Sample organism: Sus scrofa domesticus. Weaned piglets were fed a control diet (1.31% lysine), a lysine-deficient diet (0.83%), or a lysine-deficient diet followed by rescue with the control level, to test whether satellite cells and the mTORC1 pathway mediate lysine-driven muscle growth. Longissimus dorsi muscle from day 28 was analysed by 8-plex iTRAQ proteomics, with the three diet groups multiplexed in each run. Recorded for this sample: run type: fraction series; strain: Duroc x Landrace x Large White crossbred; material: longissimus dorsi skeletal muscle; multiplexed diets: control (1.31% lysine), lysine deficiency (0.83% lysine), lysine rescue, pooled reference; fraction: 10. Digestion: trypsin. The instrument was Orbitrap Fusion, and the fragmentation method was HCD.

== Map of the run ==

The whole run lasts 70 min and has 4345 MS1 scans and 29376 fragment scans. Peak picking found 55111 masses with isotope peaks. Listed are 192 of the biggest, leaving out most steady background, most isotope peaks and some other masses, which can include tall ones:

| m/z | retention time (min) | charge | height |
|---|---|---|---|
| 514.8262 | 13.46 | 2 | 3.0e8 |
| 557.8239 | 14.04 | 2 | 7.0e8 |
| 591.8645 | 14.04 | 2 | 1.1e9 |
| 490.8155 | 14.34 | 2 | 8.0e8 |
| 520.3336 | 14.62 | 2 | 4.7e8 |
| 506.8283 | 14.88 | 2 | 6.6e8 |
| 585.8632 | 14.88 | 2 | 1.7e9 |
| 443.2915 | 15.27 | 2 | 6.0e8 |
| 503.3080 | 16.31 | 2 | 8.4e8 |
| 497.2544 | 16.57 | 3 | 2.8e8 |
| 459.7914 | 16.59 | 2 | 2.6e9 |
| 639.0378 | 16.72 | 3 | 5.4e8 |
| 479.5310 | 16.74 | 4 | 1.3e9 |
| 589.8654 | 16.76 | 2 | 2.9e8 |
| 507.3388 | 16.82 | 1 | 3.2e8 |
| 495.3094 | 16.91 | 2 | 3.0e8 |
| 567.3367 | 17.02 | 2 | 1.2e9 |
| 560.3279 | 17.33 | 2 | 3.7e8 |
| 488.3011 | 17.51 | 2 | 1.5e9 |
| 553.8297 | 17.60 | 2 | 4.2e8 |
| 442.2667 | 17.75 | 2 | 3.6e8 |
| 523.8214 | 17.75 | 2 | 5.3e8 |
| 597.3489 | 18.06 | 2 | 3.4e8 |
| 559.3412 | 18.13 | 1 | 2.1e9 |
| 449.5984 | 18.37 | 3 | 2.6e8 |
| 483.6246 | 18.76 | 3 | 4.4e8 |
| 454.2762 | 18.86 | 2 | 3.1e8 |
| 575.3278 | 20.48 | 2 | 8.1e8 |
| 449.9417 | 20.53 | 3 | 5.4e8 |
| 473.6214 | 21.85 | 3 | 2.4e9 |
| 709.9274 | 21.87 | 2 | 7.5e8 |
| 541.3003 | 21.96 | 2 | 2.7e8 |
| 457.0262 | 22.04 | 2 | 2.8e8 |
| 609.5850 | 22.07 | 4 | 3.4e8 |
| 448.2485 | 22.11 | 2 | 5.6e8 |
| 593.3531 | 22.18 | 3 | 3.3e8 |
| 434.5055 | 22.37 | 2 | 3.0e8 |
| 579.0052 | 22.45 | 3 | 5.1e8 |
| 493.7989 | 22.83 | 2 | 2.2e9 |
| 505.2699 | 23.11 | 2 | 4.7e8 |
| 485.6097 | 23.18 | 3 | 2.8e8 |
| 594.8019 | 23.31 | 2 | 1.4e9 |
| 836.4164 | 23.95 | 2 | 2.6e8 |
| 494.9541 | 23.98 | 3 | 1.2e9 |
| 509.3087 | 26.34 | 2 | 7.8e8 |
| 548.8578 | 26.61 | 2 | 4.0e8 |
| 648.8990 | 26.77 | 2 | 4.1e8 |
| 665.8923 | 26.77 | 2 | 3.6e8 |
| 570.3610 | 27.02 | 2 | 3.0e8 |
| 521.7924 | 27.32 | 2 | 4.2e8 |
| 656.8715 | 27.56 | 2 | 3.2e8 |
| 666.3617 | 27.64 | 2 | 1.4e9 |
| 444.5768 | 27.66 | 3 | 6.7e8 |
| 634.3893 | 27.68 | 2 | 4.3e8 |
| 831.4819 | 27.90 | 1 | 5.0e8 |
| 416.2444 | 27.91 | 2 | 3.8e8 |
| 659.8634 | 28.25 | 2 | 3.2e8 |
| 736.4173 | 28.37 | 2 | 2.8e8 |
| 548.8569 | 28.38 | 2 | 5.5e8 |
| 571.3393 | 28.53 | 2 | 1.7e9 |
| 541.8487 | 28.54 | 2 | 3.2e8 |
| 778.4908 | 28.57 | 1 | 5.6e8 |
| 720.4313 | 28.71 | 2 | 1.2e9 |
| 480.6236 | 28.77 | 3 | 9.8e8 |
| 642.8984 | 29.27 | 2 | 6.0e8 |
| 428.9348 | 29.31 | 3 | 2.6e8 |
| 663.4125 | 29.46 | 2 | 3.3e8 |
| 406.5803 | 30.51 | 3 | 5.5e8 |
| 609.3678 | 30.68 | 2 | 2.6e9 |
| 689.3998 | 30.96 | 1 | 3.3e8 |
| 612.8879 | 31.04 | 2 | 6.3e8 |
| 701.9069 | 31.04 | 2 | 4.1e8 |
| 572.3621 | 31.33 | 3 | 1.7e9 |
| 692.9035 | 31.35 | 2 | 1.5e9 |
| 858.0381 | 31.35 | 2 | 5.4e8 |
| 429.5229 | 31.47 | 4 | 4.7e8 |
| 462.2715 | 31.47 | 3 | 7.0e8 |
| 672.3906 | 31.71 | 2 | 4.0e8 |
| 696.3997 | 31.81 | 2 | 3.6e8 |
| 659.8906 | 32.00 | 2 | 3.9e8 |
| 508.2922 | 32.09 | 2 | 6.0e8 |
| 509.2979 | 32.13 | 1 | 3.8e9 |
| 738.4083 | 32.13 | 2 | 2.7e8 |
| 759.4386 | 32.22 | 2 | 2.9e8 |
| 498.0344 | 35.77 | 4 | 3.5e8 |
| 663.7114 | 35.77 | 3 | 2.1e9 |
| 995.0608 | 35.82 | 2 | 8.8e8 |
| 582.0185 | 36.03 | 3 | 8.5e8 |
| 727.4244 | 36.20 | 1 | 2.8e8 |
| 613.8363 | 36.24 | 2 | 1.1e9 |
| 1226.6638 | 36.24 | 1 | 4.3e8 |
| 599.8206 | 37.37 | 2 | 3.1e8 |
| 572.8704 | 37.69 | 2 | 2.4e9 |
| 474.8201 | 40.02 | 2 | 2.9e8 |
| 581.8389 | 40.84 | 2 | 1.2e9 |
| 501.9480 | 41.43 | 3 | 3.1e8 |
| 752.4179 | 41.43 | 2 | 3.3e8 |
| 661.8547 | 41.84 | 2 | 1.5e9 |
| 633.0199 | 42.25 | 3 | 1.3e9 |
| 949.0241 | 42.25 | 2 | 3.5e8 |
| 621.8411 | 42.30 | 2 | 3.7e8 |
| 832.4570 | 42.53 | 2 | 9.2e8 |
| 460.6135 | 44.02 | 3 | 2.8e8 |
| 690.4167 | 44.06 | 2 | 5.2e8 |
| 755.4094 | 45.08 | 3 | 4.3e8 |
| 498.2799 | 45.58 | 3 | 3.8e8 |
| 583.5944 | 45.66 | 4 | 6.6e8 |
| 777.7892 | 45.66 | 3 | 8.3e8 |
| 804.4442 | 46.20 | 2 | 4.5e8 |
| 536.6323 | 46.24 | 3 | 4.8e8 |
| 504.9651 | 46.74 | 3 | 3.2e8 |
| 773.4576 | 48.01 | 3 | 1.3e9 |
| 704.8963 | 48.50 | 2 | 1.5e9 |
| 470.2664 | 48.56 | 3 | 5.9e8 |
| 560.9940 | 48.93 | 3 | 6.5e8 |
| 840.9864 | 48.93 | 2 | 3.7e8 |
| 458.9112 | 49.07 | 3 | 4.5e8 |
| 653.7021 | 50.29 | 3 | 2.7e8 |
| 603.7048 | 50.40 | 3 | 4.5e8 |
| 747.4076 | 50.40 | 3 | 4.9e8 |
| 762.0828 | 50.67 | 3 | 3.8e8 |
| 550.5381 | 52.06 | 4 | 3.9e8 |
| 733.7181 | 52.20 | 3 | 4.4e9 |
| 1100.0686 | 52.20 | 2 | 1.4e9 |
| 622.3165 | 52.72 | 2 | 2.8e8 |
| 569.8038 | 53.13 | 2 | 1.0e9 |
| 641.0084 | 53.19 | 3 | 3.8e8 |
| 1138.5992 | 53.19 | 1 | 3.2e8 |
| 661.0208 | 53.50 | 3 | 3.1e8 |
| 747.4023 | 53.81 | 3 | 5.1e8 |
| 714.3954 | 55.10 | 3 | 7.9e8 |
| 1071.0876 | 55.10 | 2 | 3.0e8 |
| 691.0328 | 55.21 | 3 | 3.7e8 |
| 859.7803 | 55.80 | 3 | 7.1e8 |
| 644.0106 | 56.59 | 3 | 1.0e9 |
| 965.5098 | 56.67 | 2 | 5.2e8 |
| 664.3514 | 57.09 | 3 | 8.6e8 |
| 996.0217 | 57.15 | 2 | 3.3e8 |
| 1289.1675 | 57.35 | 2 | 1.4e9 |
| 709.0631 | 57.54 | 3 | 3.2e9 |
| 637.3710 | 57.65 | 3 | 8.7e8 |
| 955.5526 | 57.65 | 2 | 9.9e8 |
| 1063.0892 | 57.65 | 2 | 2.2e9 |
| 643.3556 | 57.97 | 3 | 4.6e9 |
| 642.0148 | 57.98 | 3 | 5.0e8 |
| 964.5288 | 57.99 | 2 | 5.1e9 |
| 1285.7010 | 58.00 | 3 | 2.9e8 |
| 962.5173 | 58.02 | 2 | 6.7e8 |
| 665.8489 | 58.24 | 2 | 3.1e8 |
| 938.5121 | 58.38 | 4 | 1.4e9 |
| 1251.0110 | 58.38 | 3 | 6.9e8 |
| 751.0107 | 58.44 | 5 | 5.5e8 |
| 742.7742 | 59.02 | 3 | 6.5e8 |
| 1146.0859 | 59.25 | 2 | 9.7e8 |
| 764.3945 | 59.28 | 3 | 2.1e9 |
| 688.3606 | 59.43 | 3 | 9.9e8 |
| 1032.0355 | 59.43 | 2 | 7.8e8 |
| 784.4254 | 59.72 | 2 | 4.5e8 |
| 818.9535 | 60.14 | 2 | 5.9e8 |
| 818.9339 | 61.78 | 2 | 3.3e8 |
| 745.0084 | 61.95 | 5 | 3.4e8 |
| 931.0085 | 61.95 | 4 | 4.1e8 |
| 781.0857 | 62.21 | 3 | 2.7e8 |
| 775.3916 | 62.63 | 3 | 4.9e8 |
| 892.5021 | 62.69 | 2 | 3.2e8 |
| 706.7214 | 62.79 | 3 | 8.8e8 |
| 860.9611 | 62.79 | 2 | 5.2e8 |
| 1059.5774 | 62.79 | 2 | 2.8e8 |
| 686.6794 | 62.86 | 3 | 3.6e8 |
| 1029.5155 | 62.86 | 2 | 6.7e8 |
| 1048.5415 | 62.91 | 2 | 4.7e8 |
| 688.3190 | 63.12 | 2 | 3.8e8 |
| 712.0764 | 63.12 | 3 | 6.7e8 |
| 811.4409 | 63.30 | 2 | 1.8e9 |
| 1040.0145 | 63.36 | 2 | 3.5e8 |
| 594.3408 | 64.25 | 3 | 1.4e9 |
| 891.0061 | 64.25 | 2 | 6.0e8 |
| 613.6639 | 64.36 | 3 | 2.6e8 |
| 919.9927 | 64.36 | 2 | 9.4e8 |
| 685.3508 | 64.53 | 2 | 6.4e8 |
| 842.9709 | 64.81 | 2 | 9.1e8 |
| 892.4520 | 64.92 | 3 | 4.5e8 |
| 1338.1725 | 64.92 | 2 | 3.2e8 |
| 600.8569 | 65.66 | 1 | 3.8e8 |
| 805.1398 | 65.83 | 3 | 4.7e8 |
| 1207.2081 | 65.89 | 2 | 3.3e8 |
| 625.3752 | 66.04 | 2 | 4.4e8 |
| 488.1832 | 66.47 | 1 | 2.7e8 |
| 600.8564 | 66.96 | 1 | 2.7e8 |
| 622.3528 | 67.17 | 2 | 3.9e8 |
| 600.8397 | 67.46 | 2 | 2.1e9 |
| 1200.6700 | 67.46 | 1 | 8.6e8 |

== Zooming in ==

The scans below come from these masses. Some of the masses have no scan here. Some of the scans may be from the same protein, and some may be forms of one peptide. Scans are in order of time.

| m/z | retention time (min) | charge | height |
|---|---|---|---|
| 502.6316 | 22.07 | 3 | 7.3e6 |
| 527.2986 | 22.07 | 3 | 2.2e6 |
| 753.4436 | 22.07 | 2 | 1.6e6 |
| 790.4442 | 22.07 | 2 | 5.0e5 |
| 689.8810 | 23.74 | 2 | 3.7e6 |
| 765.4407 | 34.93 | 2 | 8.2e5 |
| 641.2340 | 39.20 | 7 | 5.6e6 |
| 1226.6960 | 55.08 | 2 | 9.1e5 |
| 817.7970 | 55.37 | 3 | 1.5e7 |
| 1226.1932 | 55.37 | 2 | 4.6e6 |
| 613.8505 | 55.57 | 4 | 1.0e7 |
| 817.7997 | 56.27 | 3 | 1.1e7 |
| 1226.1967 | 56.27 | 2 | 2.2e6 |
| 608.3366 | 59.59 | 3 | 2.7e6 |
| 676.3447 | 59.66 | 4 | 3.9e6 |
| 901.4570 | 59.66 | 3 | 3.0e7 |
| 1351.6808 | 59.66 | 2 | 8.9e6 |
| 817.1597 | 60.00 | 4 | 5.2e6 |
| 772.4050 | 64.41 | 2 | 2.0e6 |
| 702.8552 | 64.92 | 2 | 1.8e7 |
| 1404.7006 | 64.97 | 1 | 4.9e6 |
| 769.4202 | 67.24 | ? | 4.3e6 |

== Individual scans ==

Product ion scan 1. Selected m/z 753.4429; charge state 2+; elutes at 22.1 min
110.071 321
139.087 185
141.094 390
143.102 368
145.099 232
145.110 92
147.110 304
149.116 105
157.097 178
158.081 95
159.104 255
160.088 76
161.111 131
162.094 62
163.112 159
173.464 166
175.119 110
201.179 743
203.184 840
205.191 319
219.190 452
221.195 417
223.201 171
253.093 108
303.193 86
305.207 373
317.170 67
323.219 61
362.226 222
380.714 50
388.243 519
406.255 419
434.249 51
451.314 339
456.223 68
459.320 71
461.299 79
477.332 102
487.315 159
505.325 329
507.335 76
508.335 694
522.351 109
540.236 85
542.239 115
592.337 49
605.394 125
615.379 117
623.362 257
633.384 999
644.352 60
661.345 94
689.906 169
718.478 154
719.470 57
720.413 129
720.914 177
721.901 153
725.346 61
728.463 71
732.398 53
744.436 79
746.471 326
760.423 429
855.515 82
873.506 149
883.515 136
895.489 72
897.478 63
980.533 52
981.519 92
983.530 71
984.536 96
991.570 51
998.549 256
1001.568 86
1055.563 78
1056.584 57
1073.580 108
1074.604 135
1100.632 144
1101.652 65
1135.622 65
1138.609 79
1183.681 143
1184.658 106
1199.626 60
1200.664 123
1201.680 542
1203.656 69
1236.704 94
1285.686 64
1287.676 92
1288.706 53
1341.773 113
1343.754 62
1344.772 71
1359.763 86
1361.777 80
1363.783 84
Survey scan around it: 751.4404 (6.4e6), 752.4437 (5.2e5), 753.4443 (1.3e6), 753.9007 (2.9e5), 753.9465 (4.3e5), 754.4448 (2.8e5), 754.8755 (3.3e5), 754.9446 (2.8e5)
Best candidate: [iTRAQ8plex]-TVQIHDGK[iTRAQ8plex] (confident)
Protein: Myomesin 2 (MYOM2, A0A8D1E6J6)
Fragment annotation: 110.071 immonium H, 380.714 y(4)^2+, 406.255 b(1), 451.314 y(1), 477.332 a(2), 487.315 b(2)-18, 505.325 b(2), 508.335 y(2), 605.394 a(3), 615.379 b(3)-18, 623.362 y(3), 633.384 b(3), 728.463 b(4)-18, 744.436 parent-18^2+, 746.471 b(4), 760.423 y(4), 873.506 y(5), 883.515 b(5), 980.533 b(6)-18, 981.519 b(6)-17, 984.536 y(6)-17, 998.549 b(6), 1001.568 y(6), 1055.563 b(7), 1100.632 y(7)

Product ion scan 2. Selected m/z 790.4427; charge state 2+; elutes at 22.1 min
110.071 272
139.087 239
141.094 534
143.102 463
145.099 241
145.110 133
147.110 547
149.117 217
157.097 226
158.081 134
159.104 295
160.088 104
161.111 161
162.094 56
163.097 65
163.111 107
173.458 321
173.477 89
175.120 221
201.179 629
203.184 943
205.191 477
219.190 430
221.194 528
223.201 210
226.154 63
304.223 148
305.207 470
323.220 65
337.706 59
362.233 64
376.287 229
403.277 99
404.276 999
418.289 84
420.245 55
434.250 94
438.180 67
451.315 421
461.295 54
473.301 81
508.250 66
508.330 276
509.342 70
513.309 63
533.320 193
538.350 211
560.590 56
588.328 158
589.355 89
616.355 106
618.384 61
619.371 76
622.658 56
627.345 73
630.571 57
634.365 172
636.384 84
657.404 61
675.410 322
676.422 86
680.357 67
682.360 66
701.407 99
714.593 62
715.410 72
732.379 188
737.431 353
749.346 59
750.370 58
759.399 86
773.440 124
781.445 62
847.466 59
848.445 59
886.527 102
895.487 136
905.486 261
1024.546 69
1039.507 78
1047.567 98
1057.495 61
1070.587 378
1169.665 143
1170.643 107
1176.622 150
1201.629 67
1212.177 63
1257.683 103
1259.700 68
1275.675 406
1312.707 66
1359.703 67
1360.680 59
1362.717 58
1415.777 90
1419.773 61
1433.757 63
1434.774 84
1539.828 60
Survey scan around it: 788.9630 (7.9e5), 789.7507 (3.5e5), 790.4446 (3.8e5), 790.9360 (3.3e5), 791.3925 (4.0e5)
Best candidate: [iTRAQ8plex]-VETVGDHSK[iTRAQ8plex] (confident)
Protein: Myomesin 2 (MYOM2, A0A8D1E6J6)
Fragment annotation: 110.071 immonium H, 376.287 a(1), 404.276 b(1), 451.315 y(1), 533.320 b(2), 538.350 y(2), 616.355 b(3)-18, 634.365 b(3), 657.404 y(3)-18, 675.410 y(3), 781.445 parent-18^2+, 847.466 y(5), 905.486 b(6), 1024.546 b(7)-18, 1047.567 y(7), 1176.622 y(8)

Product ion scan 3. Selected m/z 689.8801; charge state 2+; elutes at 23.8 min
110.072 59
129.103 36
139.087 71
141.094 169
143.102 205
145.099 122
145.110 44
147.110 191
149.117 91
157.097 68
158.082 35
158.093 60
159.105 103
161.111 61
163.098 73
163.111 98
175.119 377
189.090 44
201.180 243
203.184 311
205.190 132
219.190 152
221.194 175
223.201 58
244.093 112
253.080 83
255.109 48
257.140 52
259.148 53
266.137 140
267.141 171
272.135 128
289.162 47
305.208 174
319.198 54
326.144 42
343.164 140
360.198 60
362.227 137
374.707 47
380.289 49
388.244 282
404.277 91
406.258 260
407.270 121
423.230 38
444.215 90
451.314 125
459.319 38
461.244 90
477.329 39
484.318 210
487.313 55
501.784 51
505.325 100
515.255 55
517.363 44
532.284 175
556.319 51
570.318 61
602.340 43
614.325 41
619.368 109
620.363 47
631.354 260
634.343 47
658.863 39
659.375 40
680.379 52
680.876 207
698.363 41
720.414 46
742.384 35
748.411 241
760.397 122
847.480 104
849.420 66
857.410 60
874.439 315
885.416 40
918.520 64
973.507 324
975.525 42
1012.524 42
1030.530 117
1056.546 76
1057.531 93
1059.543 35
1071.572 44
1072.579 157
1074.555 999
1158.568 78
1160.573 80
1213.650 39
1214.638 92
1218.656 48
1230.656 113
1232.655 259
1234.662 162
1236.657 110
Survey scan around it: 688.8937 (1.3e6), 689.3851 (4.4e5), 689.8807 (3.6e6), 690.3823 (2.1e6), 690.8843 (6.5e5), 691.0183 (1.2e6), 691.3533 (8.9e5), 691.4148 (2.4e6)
Best candidate: [iTRAQ8plex]-TVNEVATANR (confident)
Protein: Myomesin 2 (MYOM2, A0A8D1E6J6)
Fragment annotation: 158.093 y(1)-17, 175.119 y(1), 272.135 y(2)-17, 289.162 y(2), 360.198 y(3), 406.258 b(1), 444.215 y(4)-17, 461.244 y(4), 477.329 a(2), 487.313 b(2)-18, 505.325 b(2), 515.255 y(5)-17, 532.284 y(5), 602.340 b(3)-17, 614.325 y(6)-17, 619.368 b(3), 631.354 y(6), 680.876 parent-18^2+, 720.414 a(4), 742.384 y(7)-18, 748.411 b(4), 760.397 y(7), 847.480 b(5), 857.410 y(8)-17, 874.439 y(8), 918.520 b(6), 973.507 y(9), 1072.579 b(8)-18

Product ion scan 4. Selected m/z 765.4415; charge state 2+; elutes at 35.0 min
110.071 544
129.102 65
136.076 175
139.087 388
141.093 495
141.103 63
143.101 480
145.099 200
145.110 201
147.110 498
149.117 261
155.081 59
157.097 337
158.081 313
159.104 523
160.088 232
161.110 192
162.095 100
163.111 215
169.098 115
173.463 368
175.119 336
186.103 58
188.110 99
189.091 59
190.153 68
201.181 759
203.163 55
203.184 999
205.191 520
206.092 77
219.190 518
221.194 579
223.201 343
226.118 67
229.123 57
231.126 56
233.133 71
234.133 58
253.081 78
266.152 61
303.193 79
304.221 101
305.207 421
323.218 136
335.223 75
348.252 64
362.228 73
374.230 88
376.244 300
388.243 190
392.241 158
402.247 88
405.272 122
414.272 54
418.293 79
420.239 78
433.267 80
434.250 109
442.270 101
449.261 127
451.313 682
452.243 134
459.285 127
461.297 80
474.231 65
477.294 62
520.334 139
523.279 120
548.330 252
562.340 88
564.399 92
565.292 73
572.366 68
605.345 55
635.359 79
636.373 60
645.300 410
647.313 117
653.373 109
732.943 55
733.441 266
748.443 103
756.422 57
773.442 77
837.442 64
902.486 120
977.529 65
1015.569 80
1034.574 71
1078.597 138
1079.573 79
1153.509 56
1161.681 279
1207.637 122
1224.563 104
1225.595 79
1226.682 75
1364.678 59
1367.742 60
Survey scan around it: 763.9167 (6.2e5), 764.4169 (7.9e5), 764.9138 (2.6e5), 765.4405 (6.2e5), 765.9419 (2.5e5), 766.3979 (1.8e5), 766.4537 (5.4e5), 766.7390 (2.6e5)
Best candidate: [iTRAQ8plex]-M[Oxidation]ALSNEIK[iTRAQ8plex] (leaning)
Protein: Myomesin 2 (MYOM2, A0A8D1E6J6), if the peptide is right
Fragment annotation: 451.313 y(1), 452.243 b(1), 459.285 b(2)-64, 523.279 b(2), 564.399 y(2), 572.366 b(3)-64, 636.373 b(3), 733.441 parent-64^2+, 756.422 parent-18^2+, 773.442 b(5)-64, 837.442 b(5), 902.486 b(6)-64, 1015.569 b(7)-64, 1079.573 b(7)

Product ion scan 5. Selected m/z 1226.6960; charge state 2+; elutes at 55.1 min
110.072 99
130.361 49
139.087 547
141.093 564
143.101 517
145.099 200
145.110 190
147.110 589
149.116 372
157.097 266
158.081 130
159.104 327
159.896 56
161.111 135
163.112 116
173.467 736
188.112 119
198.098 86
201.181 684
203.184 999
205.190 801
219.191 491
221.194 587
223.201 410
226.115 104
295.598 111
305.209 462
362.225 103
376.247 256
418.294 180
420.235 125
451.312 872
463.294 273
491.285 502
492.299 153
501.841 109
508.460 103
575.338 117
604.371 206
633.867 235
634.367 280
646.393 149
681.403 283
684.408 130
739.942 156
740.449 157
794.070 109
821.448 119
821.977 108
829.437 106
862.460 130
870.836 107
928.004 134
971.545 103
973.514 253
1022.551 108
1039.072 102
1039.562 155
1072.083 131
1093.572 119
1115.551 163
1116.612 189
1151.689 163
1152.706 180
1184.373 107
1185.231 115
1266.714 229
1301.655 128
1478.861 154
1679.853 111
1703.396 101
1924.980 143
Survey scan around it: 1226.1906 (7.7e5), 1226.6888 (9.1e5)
Best candidate: [iTRAQ8plex]-WLK[iTRAQ8plex]DDVLYETEK[iTRAQ8plex] selected as M+1 (confident)
Protein: Myomesin 2 (MYOM2, A0A8D1E6J6)
Fragment annotation: 305.209 cleaved tag, 451.312 y(1), 463.294 a(1), 491.285 b(1), 604.371 b(2), 681.403 y(3), 739.942 b(7)^2+, 740.449 b(7)^2+ iso1, 928.004 b(10)-17^2+, 973.514 y(5), 1151.689 b(4), 1266.714 b(5), 1478.861 b(7)

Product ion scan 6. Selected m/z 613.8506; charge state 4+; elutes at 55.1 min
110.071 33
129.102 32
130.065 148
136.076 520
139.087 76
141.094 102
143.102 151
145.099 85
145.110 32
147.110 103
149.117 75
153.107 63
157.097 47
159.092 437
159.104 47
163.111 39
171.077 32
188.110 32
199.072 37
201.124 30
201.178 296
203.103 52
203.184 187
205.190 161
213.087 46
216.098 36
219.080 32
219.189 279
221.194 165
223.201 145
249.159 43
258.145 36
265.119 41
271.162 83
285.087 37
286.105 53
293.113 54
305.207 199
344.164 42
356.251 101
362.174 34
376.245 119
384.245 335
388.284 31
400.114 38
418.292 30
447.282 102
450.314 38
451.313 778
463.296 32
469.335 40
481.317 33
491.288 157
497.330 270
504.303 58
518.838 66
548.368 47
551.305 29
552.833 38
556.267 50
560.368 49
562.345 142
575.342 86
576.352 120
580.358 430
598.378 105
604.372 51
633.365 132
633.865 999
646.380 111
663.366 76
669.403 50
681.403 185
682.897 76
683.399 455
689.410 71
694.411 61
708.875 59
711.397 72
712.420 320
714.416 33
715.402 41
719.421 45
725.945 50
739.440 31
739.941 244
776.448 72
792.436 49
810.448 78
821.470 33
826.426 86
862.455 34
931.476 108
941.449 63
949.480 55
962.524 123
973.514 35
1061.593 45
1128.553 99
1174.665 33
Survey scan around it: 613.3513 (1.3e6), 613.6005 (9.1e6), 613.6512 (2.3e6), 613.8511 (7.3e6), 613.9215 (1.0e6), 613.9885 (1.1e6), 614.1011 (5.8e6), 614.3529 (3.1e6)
Best candidate: [iTRAQ8plex]-WLK[iTRAQ8plex]DDVLYETEK[iTRAQ8plex] selected as M+1 (confident)
Protein: Myomesin 2 (MYOM2, A0A8D1E6J6)
Fragment annotation: 136.076 immonium Y, 159.092 immonium W, 293.113 internal YE, 451.313 y(1), 463.296 a(1), 491.288 b(1), 518.838 b(3)^2+, 562.345 y(2)-18, 576.352 b(4)^2+, 580.358 y(2), 604.372 b(2), 633.865 b(5)^2+, 681.403 y(3), 683.399 b(6)^2+, 739.941 b(7)^2+, 792.436 y(4)-18, 810.448 y(4), 821.470 b(8)^2+, 973.514 y(5)

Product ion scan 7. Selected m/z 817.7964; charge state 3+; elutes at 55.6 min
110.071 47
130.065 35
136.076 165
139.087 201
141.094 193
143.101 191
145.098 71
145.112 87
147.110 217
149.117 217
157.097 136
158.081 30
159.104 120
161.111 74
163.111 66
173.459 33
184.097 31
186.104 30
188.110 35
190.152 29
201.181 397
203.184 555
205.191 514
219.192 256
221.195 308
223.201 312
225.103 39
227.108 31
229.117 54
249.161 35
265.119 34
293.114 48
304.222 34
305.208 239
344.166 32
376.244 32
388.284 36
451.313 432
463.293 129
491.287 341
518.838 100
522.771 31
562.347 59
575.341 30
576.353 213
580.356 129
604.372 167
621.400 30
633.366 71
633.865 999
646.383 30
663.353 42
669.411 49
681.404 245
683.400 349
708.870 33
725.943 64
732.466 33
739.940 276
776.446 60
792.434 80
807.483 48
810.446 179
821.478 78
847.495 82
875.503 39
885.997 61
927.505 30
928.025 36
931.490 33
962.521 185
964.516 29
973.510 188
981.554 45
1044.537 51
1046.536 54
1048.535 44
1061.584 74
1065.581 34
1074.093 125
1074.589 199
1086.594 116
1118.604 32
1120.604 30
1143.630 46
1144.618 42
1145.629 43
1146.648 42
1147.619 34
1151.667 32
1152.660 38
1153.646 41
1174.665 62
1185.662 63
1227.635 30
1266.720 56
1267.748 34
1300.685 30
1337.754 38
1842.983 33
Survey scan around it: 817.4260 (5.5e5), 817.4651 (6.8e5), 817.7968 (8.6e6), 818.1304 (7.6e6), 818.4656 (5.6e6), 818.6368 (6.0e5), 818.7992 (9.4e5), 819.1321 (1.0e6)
Best candidate: [iTRAQ8plex]-WLK[iTRAQ8plex]DDVLYETEK[iTRAQ8plex] (confident)
Protein: Myomesin 2 (MYOM2, A0A8D1E6J6)
Fragment annotation: 136.076 immonium Y, 451.313 y(1), 463.293 a(1), 491.287 b(1), 518.838 b(3)^2+, 562.347 y(2)-18, 576.353 b(4)^2+, 580.356 y(2), 604.372 b(2), 633.865 b(5)^2+, 663.353 internal K[iTRAQ8plex]DD, 681.404 y(3), 683.400 b(6)^2+, 739.940 b(7)^2+, 776.446 internal LK[iTRAQ8plex]DD, 792.434 y(4)-18, 810.446 y(4), 821.478 b(8)^2+, 885.997 b(9)^2+, 927.505 b(10)-18^2+, 973.510 y(5), 1086.594 y(6), 1185.662 y(7), 1266.720 b(5), 1300.685 y(8)

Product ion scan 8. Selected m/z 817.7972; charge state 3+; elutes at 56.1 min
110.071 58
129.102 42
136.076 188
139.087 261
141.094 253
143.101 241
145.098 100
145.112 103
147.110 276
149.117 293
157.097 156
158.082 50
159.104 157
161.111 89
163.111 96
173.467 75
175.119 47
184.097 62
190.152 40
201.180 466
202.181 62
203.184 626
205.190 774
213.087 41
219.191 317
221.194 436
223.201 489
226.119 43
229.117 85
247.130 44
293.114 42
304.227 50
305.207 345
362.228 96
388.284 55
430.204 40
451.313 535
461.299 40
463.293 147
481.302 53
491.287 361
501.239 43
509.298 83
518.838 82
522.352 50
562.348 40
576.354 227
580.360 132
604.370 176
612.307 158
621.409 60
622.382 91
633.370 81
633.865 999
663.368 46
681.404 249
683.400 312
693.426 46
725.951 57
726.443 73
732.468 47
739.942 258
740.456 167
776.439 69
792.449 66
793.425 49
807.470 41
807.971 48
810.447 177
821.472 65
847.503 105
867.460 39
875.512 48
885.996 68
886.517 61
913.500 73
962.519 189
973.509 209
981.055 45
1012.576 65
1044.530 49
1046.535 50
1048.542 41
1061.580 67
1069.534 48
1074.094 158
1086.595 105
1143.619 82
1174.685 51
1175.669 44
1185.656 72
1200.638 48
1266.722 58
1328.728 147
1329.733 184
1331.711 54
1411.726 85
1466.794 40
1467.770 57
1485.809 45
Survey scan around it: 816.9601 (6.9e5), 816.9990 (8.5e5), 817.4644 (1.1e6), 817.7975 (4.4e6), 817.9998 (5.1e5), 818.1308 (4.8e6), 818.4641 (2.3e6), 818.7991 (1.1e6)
Same precursor as scan 7 and at about the same time. The peaks in common include that scan's b(9)^2+, y(1), y(2), y(3), y(4), y(5), y(6) and y(7).
Best candidate: [iTRAQ8plex]-WLK[iTRAQ8plex]DDVLYETEK[iTRAQ8plex] (confident)
Protein: Myomesin 2 (MYOM2, A0A8D1E6J6)
Fragment annotation: 136.076 immonium Y, 451.313 y(1), 463.293 a(1), 491.287 b(1), 518.838 b(3)^2+, 562.348 y(2)-18, 576.354 b(4)^2+, 580.360 y(2), 604.370 b(2), 633.865 b(5)^2+, 681.404 y(3), 683.400 b(6)^2+, 739.942 b(7)^2+, 776.439 internal LK[iTRAQ8plex]DD, 793.425 y(4)-17, 810.447 y(4), 821.472 b(8)^2+, 885.996 b(9)^2+, 973.509 y(5), 981.055 y(11)^2+, 1086.595 y(6), 1185.656 y(7), 1266.722 b(5)

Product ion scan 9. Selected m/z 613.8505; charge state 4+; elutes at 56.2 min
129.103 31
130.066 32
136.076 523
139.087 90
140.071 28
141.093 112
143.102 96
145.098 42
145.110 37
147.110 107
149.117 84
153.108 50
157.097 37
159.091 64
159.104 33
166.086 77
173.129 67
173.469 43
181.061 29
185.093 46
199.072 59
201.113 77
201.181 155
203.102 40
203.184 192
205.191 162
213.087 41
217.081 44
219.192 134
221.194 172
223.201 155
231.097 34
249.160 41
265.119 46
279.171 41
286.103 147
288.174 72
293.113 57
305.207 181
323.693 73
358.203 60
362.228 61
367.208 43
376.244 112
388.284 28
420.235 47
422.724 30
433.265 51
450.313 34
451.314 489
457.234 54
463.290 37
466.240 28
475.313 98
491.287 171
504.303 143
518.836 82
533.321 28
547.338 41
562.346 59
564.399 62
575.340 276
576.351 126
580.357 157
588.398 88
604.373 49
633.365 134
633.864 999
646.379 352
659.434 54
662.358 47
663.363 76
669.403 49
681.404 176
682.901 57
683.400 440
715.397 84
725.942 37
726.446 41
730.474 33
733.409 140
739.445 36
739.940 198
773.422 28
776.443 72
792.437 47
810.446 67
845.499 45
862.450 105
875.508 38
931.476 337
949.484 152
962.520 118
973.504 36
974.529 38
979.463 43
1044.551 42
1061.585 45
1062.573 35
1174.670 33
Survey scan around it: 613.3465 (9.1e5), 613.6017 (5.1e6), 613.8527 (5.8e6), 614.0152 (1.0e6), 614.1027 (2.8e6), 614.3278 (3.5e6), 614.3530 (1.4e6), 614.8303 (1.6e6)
Best candidate: [iTRAQ8plex]-WLK[iTRAQ8plex]DDVLYETEK[iTRAQ8plex] selected as M+1 (confident)
Protein: Myomesin 2 (MYOM2, A0A8D1E6J6)
Fragment annotation: 136.076 immonium Y, 159.091 immonium W, 451.314 y(1), 463.290 a(1), 491.287 b(1), 518.836 b(3)^2+, 562.346 y(2)-18, 576.351 b(4)^2+, 580.357 y(2), 604.373 b(2), 633.864 b(5)^2+, 681.404 y(3), 683.400 b(6)^2+, 739.940 b(7)^2+, 776.443 internal LK[iTRAQ8plex]DD, 792.437 y(4)-18, 810.446 y(4), 973.504 y(5)

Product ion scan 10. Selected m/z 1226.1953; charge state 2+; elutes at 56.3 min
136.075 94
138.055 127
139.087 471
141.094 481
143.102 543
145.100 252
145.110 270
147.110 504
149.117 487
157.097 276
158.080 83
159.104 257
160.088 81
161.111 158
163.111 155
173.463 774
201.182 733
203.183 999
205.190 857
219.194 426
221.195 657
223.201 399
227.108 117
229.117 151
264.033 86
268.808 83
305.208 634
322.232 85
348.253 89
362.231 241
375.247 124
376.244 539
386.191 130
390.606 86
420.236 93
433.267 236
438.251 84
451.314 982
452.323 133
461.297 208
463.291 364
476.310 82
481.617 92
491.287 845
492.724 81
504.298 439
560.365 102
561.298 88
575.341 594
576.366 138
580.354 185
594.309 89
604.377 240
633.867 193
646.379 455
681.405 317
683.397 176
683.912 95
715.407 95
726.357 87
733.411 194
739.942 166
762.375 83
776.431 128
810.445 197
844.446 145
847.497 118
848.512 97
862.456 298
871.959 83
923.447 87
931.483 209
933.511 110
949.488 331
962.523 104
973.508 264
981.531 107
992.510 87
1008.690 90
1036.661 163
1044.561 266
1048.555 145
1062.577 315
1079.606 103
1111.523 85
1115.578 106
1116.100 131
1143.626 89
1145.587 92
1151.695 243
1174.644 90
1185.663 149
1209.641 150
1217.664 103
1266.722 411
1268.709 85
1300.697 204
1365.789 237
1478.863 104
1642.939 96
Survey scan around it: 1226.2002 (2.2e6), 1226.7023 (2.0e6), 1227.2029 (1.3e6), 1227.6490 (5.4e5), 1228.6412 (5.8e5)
The same neutral mass as scan 8, in a different charge state and at about the same time. Recurring here: scan 8's b(6)^2+, b(7)^2+, y(1), y(2), y(3), y(4), y(5) and y(7).
Best candidate: [iTRAQ8plex]-WLK[iTRAQ8plex]DDVLYETEK[iTRAQ8plex] (confident)
Protein: Myomesin 2 (MYOM2, A0A8D1E6J6)
Fragment annotation: 136.075 immonium Y, 305.208 cleaved tag, 451.314 y(1), 463.291 a(1), 491.287 b(1), 580.354 y(2), 604.377 b(2), 681.405 y(3), 683.397 b(6)^2+, 739.942 b(7)^2+, 810.445 y(4), 973.508 y(5), 992.510 b(11)-17^2+, 1036.661 b(3), 1151.695 b(4), 1185.663 y(7), 1217.664 parent-17^2+, 1266.722 b(5), 1300.697 y(8), 1365.789 b(6), 1478.863 b(7)

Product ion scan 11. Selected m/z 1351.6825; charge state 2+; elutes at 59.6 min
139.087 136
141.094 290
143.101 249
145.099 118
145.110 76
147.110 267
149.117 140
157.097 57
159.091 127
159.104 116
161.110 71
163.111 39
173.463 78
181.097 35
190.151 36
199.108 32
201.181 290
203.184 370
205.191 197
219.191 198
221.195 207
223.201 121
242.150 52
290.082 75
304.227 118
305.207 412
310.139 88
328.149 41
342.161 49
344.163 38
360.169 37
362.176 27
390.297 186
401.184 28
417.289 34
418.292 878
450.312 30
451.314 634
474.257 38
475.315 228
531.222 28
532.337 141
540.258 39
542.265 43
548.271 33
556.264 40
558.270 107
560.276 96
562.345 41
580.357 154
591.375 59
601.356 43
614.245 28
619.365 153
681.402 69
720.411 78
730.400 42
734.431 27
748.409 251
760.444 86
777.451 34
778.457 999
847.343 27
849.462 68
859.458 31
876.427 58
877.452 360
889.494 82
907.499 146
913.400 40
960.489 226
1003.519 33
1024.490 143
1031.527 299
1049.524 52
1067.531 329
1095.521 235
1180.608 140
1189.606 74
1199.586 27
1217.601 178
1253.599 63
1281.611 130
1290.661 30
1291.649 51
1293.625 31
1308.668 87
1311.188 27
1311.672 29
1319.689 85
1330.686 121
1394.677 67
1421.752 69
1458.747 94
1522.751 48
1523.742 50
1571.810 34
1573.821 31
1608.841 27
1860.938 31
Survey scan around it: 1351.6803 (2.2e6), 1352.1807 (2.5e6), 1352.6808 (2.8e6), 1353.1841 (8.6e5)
Best candidate: [iTRAQ8plex]-IGGSEEM[Oxidation]AWLQIC[Carbamidomethyl]EPTEK[iTRAQ8plex] (confident)
Protein: Myomesin 2 (MYOM2, A0A8D1E6J6)
Fragment annotation: 159.091 immonium W, 181.097 internal PT-18, 199.108 internal PT, 242.150 internal LQ, 310.139 internal EPT-18, 328.149 internal EPT, 390.297 a(1), 418.292 b(1), 451.314 y(1), 475.315 b(2), 531.222 internal QIC[Carbamidomethyl]E, 532.337 b(3), 562.345 y(2)-18, 580.357 y(2), 591.375 a(4), 601.356 b(4)-18, 619.365 b(4), 681.402 y(3), 720.411 a(5), 730.400 b(5)-18, 748.409 b(5), 760.444 y(4)-18, 778.457 y(4), 849.462 a(6), 877.452 b(6), 889.494 y(5)-18, 907.499 y(5), 960.489 b(7)-64, 1024.490 b(7), 1031.527 b(8)-64, 1049.524 y(6)-18, 1067.531 y(6), 1095.521 b(8), 1180.608 y(7), 1217.601 b(9)-64, 1253.599 a(9), 1281.611 b(9), 1290.661 y(8)-18, 1291.649 y(8)-17, 1308.668 y(8), 1330.686 b(10)-64, 1394.677 b(10), 1421.752 y(9), 1458.747 b(11)-64, 1522.751 b(11), 1523.742 b(11) iso1

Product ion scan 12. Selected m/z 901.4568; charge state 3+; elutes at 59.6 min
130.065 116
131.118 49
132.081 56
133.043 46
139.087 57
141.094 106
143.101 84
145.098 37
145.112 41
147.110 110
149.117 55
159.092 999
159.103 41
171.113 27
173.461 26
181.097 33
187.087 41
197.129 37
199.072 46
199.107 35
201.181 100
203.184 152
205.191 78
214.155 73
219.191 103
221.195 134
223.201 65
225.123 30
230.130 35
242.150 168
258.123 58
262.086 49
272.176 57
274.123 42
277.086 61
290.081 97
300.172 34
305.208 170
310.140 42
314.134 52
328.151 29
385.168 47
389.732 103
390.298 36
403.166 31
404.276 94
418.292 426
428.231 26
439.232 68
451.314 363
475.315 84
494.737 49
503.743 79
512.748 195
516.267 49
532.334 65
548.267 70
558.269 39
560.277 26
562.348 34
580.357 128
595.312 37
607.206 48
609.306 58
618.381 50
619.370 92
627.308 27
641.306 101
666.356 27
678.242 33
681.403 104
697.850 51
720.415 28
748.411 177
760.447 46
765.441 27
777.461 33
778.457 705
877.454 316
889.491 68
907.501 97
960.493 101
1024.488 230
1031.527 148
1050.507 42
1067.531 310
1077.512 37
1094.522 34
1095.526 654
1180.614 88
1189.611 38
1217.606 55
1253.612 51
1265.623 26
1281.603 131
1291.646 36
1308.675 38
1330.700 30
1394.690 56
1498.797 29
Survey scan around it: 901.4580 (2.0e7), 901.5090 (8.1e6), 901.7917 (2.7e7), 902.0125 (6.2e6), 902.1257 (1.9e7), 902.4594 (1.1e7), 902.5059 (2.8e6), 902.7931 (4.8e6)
Same neutral mass as scan 11, at another charge and at about the same time. The peaks in common include scan 11's y(1), y(2), y(3), y(4), y(5), y(6), y(7) and y(8).
Best candidate: [iTRAQ8plex]-IGGSEEM[Oxidation]AWLQIC[Carbamidomethyl]EPTEK[iTRAQ8plex] (confident)
Protein: Myomesin 2 (MYOM2, A0A8D1E6J6)
Fragment annotation: 133.043 immonium C(cam), 159.092 immonium W, 171.113 internal PT-28, 181.097 internal PT-18, 199.107 internal PT, 214.155 internal LQ-28, 230.130 internal AW-28, 242.150 internal LQ, 258.123 internal AW, 262.086 internal C[Carbamidomethyl]E-28, 272.176 internal WL-28, 274.123 internal IC[Carbamidomethyl], 277.086 internal EM[Oxidation], 290.081 internal C[Carbamidomethyl]E, 300.172 internal WL, 310.140 internal EPT-18, 328.151 internal EPT, 389.732 y(4)^2+, 390.298 a(1), 403.166 internal IC[Carbamidomethyl]E, 418.292 b(1), 451.314 y(1), 475.315 b(2), 532.334 b(3), 562.348 y(2)-18, 580.357 y(2), 619.370 b(4), 681.403 y(3), 720.415 a(5), 748.411 b(5), 760.447 y(4)-18, 778.457 y(4), 877.454 b(6), 889.491 y(5)-18, 907.501 y(5), 960.493 b(7)-64, 1024.488 b(7), 1031.527 b(8)-64, 1050.507 y(6)-17, 1067.531 y(6), 1077.512 b(8)-18, 1095.526 b(8), 1180.614 y(7), 1217.606 b(9)-64, 1253.612 a(9), 1281.603 b(9), 1291.646 y(8)-17, 1308.675 y(8), 1394.690 b(10)

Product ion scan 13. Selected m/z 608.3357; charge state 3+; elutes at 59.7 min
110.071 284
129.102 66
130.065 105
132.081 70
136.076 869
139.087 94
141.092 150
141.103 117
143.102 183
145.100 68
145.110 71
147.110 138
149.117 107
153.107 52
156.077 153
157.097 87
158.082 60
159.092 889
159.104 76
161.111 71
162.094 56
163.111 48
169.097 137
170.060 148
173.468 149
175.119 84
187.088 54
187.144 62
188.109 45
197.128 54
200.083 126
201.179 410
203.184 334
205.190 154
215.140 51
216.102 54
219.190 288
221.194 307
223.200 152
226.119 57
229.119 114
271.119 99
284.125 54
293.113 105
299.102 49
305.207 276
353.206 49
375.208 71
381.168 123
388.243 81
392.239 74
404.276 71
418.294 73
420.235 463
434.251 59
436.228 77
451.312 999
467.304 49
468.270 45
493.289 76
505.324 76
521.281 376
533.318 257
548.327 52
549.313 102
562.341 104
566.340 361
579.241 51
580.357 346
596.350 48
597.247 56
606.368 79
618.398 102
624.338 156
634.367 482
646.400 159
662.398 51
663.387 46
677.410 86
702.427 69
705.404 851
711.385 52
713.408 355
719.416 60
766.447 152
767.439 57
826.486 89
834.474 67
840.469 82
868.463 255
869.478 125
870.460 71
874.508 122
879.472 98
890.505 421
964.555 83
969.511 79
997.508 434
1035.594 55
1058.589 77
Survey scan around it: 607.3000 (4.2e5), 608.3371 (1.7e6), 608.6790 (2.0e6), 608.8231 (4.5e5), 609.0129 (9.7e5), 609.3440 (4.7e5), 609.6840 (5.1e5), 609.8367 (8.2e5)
Best candidate: [iTRAQ8plex]-SELAYEIFDK[iTRAQ8plex] (confident)
Protein: Myomesin 2 (MYOM2, A0A8D1E6J6)
Fragment annotation: 136.076 immonium Y, 392.239 b(1), 451.312 y(1), 493.289 a(2), 521.281 b(2), 548.327 y(2)-18, 549.313 y(2)-17, 566.340 y(2), 606.368 a(3), 634.367 b(3), 677.410 a(4), 705.404 b(4), 713.408 y(3), 826.486 y(4), 840.469 a(5), 868.463 b(5), 969.511 a(6), 997.508 b(6)

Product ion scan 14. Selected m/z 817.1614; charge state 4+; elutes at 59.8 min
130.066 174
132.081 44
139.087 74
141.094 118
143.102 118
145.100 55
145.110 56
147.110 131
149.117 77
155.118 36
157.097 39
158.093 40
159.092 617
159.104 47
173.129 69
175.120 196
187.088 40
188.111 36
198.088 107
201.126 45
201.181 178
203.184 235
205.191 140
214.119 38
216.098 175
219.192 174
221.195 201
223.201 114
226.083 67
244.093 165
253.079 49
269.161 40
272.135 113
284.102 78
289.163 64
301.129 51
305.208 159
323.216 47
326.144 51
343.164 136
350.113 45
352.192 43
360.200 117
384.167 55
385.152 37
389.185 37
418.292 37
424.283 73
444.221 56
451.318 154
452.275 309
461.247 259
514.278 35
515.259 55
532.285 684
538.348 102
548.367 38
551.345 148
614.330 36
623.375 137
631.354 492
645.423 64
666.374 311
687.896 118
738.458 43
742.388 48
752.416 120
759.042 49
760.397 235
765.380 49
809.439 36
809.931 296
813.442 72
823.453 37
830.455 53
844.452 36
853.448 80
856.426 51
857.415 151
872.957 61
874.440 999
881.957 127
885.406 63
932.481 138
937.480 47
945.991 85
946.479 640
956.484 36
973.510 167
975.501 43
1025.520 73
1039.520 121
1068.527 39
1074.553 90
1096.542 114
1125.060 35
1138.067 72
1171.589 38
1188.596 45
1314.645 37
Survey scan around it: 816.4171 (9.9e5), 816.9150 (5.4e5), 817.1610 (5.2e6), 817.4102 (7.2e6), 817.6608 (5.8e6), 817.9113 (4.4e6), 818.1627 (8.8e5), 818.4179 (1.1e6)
Relative to scan 3, this peptide measures about 1886.87 Da heavier. Shared peaks include scan 3's y(2), y(3), y(4), y(5), y(6), y(7), y(8) and y(9).
Best candidate: [iTRAQ8plex]-FVDFK[iTRAQ8plex]EEDSGEWNTVNEVATANR (confident)
Protein: Myomesin 2 (MYOM2, A0A8D1E6J6)
Fragment annotation: 158.093 y(1)-17, 159.092 immonium W, 175.120 y(1), 198.088 internal NT-18, 214.119 internal VN, 216.098 internal NT, 226.083 internal NE-18, 244.093 internal NE, 272.135 y(2)-17, 289.163 y(2), 301.129 internal WN, 343.164 internal VNE, 360.200 y(3), 424.283 a(1), 444.221 y(4)-17, 452.275 b(1), 461.247 y(4), 514.278 y(5)-18, 515.259 y(5)-17, 532.285 y(5), 551.345 b(2), 614.330 y(6)-17, 623.375 b(5)^2+, 631.354 y(6), 666.374 b(3), 687.896 b(6)^2+, 742.388 y(7)-18, 752.416 b(7)^2+, 760.397 y(7), 809.931 b(8)^2+, 813.442 b(4), 844.452 b(9)-18^2+, 853.448 b(9)^2+, 856.426 y(8)-18, 857.415 y(8)-17, 872.957 b(10)-18^2+, 874.440 y(8), 881.957 b(10)^2+, 937.480 b(11)-18^2+, 946.479 b(11)^2+, 956.484 y(9)-17, 973.510 y(9), 1039.520 b(12)^2+, 1074.553 y(10), 1096.542 b(13)^2+, 1138.067 b(14)-18^2+, 1171.589 y(11)-17, 1188.596 y(11)

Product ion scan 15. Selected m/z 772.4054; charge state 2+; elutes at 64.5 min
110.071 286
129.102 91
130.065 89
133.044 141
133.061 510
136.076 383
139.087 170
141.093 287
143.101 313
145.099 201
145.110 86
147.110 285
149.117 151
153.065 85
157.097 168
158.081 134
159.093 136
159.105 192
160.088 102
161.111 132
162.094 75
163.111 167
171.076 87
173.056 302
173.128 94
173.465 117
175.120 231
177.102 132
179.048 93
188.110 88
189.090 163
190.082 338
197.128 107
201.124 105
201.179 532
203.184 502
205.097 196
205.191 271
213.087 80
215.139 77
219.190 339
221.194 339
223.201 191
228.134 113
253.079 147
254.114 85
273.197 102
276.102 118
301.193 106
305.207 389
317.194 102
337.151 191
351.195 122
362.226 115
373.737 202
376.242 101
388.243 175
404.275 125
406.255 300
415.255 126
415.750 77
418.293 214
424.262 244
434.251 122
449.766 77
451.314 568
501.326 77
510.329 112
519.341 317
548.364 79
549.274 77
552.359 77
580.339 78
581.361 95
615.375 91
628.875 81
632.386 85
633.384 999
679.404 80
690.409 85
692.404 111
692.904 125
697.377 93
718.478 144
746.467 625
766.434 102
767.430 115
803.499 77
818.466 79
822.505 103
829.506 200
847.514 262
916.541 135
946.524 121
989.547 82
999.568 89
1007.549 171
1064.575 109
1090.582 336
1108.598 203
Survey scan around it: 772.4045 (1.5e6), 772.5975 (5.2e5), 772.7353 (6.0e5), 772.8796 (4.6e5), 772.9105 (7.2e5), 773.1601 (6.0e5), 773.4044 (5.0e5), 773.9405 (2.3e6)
Best candidate: [iTRAQ8plex]-TLNLTC[Carbamidomethyl]TVFGN (confident)
Protein: Myomesin 2 (MYOM2, A0A8D1E6J6)
Fragment annotation: 133.044 immonium C(cam), 133.061 y(1), 173.056 y(2)-17, 190.082 y(2), 337.151 y(3), 406.255 b(1), 501.326 b(2)-18, 519.341 b(2), 615.375 b(3)-18, 633.384 b(3), 718.478 a(4), 746.467 b(4), 829.506 b(5)-18, 847.514 b(5), 989.547 b(6)-18, 1007.549 b(6), 1090.582 b(7)-18, 1108.598 b(7)

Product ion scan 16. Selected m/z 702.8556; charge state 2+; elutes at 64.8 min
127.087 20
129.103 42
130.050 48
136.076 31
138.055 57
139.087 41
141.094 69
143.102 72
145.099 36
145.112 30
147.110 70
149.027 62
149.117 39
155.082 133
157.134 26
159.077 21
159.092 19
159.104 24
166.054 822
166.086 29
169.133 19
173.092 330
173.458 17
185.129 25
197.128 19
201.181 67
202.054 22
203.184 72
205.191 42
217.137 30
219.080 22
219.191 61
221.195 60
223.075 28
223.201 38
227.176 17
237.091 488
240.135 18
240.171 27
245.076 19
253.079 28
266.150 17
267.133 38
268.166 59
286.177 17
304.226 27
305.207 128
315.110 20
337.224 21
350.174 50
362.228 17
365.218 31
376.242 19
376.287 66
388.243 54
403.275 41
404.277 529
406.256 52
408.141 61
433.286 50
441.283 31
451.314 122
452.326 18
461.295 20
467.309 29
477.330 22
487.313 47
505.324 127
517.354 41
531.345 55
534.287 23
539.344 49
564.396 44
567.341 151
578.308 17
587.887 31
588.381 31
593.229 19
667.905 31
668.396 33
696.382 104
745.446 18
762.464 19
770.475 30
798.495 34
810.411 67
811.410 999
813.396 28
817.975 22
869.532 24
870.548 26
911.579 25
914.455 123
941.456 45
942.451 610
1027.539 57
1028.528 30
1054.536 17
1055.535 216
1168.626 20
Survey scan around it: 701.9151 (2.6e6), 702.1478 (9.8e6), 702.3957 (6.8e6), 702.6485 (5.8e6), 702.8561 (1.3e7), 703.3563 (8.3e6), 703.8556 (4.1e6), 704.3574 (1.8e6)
Best candidate: [iTRAQ8plex]-VYEDMILAM[Oxidation] (confident)
Protein: Myomesin 2 (MYOM2, A0A8D1E6J6)
Fragment annotation: 136.076 immonium Y, 157.134 internal LA-28, 166.054 y(1), 173.092 y(2)-64, 185.129 internal LA, 219.080 y(2)-18, 227.176 internal IL, 237.091 y(2), 245.076 internal ED, 286.177 y(3)-64, 350.174 y(3), 376.287 a(1), 404.277 b(1), 408.141 internal YED, 539.344 a(2), 567.341 b(2), 668.396 a(3), 696.382 b(3), 811.410 b(4), 914.455 a(5), 942.451 b(5), 1027.539 a(6), 1055.535 b(6), 1168.626 b(7)

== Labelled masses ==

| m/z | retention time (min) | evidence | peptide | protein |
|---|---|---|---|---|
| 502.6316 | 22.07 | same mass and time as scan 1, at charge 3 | [iTRAQ8plex]-TVQIHDGK[iTRAQ8plex] | MYOM2 |
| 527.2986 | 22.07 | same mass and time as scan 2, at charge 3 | [iTRAQ8plex]-VETVGDHSK[iTRAQ8plex] | MYOM2 |
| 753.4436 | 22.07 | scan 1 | [iTRAQ8plex]-TVQIHDGK[iTRAQ8plex] | MYOM2 |
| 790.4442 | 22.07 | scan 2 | [iTRAQ8plex]-VETVGDHSK[iTRAQ8plex] | MYOM2 |
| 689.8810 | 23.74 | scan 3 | [iTRAQ8plex]-TVNEVATANR | MYOM2 |
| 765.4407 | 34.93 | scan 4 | [iTRAQ8plex]-M[Oxidation]ALSNEIK[iTRAQ8plex] (uncertain) | MYOM2, if the peptide is right |
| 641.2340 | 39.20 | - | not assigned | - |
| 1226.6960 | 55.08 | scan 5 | [iTRAQ8plex]-WLK[iTRAQ8plex]DDVLYETEK[iTRAQ8plex] selected as M+1 | MYOM2 |
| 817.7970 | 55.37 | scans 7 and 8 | [iTRAQ8plex]-WLK[iTRAQ8plex]DDVLYETEK[iTRAQ8plex] | MYOM2 |
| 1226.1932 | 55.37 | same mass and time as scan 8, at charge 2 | [iTRAQ8plex]-WLK[iTRAQ8plex]DDVLYETEK[iTRAQ8plex] | MYOM2 |
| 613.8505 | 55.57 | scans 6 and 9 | [iTRAQ8plex]-WLK[iTRAQ8plex]DDVLYETEK[iTRAQ8plex] selected as M+1 | MYOM2 |
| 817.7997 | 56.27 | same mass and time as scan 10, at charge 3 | [iTRAQ8plex]-WLK[iTRAQ8plex]DDVLYETEK[iTRAQ8plex] | MYOM2 |
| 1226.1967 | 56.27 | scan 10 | [iTRAQ8plex]-WLK[iTRAQ8plex]DDVLYETEK[iTRAQ8plex] | MYOM2 |
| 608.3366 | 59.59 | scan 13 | [iTRAQ8plex]-SELAYEIFDK[iTRAQ8plex] | MYOM2 |
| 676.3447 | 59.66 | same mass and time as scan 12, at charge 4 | [iTRAQ8plex]-IGGSEEM[Oxidation]AWLQIC[Carbamidomethyl]EPTEK[iTRAQ8plex] | MYOM2 |
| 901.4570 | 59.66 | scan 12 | [iTRAQ8plex]-IGGSEEM[Oxidation]AWLQIC[Carbamidomethyl]EPTEK[iTRAQ8plex] | MYOM2 |
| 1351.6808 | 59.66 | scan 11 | [iTRAQ8plex]-IGGSEEM[Oxidation]AWLQIC[Carbamidomethyl]EPTEK[iTRAQ8plex] | MYOM2 |
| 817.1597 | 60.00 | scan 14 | [iTRAQ8plex]-FVDFK[iTRAQ8plex]EEDSGEWNTVNEVATANR | MYOM2 |
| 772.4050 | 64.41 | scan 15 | [iTRAQ8plex]-TLNLTC[Carbamidomethyl]TVFGN | MYOM2 |
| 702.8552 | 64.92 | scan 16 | [iTRAQ8plex]-VYEDMILAM[Oxidation] | MYOM2 |
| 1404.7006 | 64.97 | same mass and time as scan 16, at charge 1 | [iTRAQ8plex]-VYEDMILAM[Oxidation] | MYOM2 |
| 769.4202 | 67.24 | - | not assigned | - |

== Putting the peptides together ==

- Scans 1, 2, 3, 5, 6, 7, 8, 9, 10, 11, 12, 13, 14, 15 and 16: 9 peptides of Myomesin 2 (MYOM2, A0A8D1E6J6). These scans cover residues 870-892, 980-988, 1042-1051, 1111-1118, 1185-1196, 1241-1249, 1301-1318 and 1383-1393 of its 1484 residues. Scan 4 may belong here too.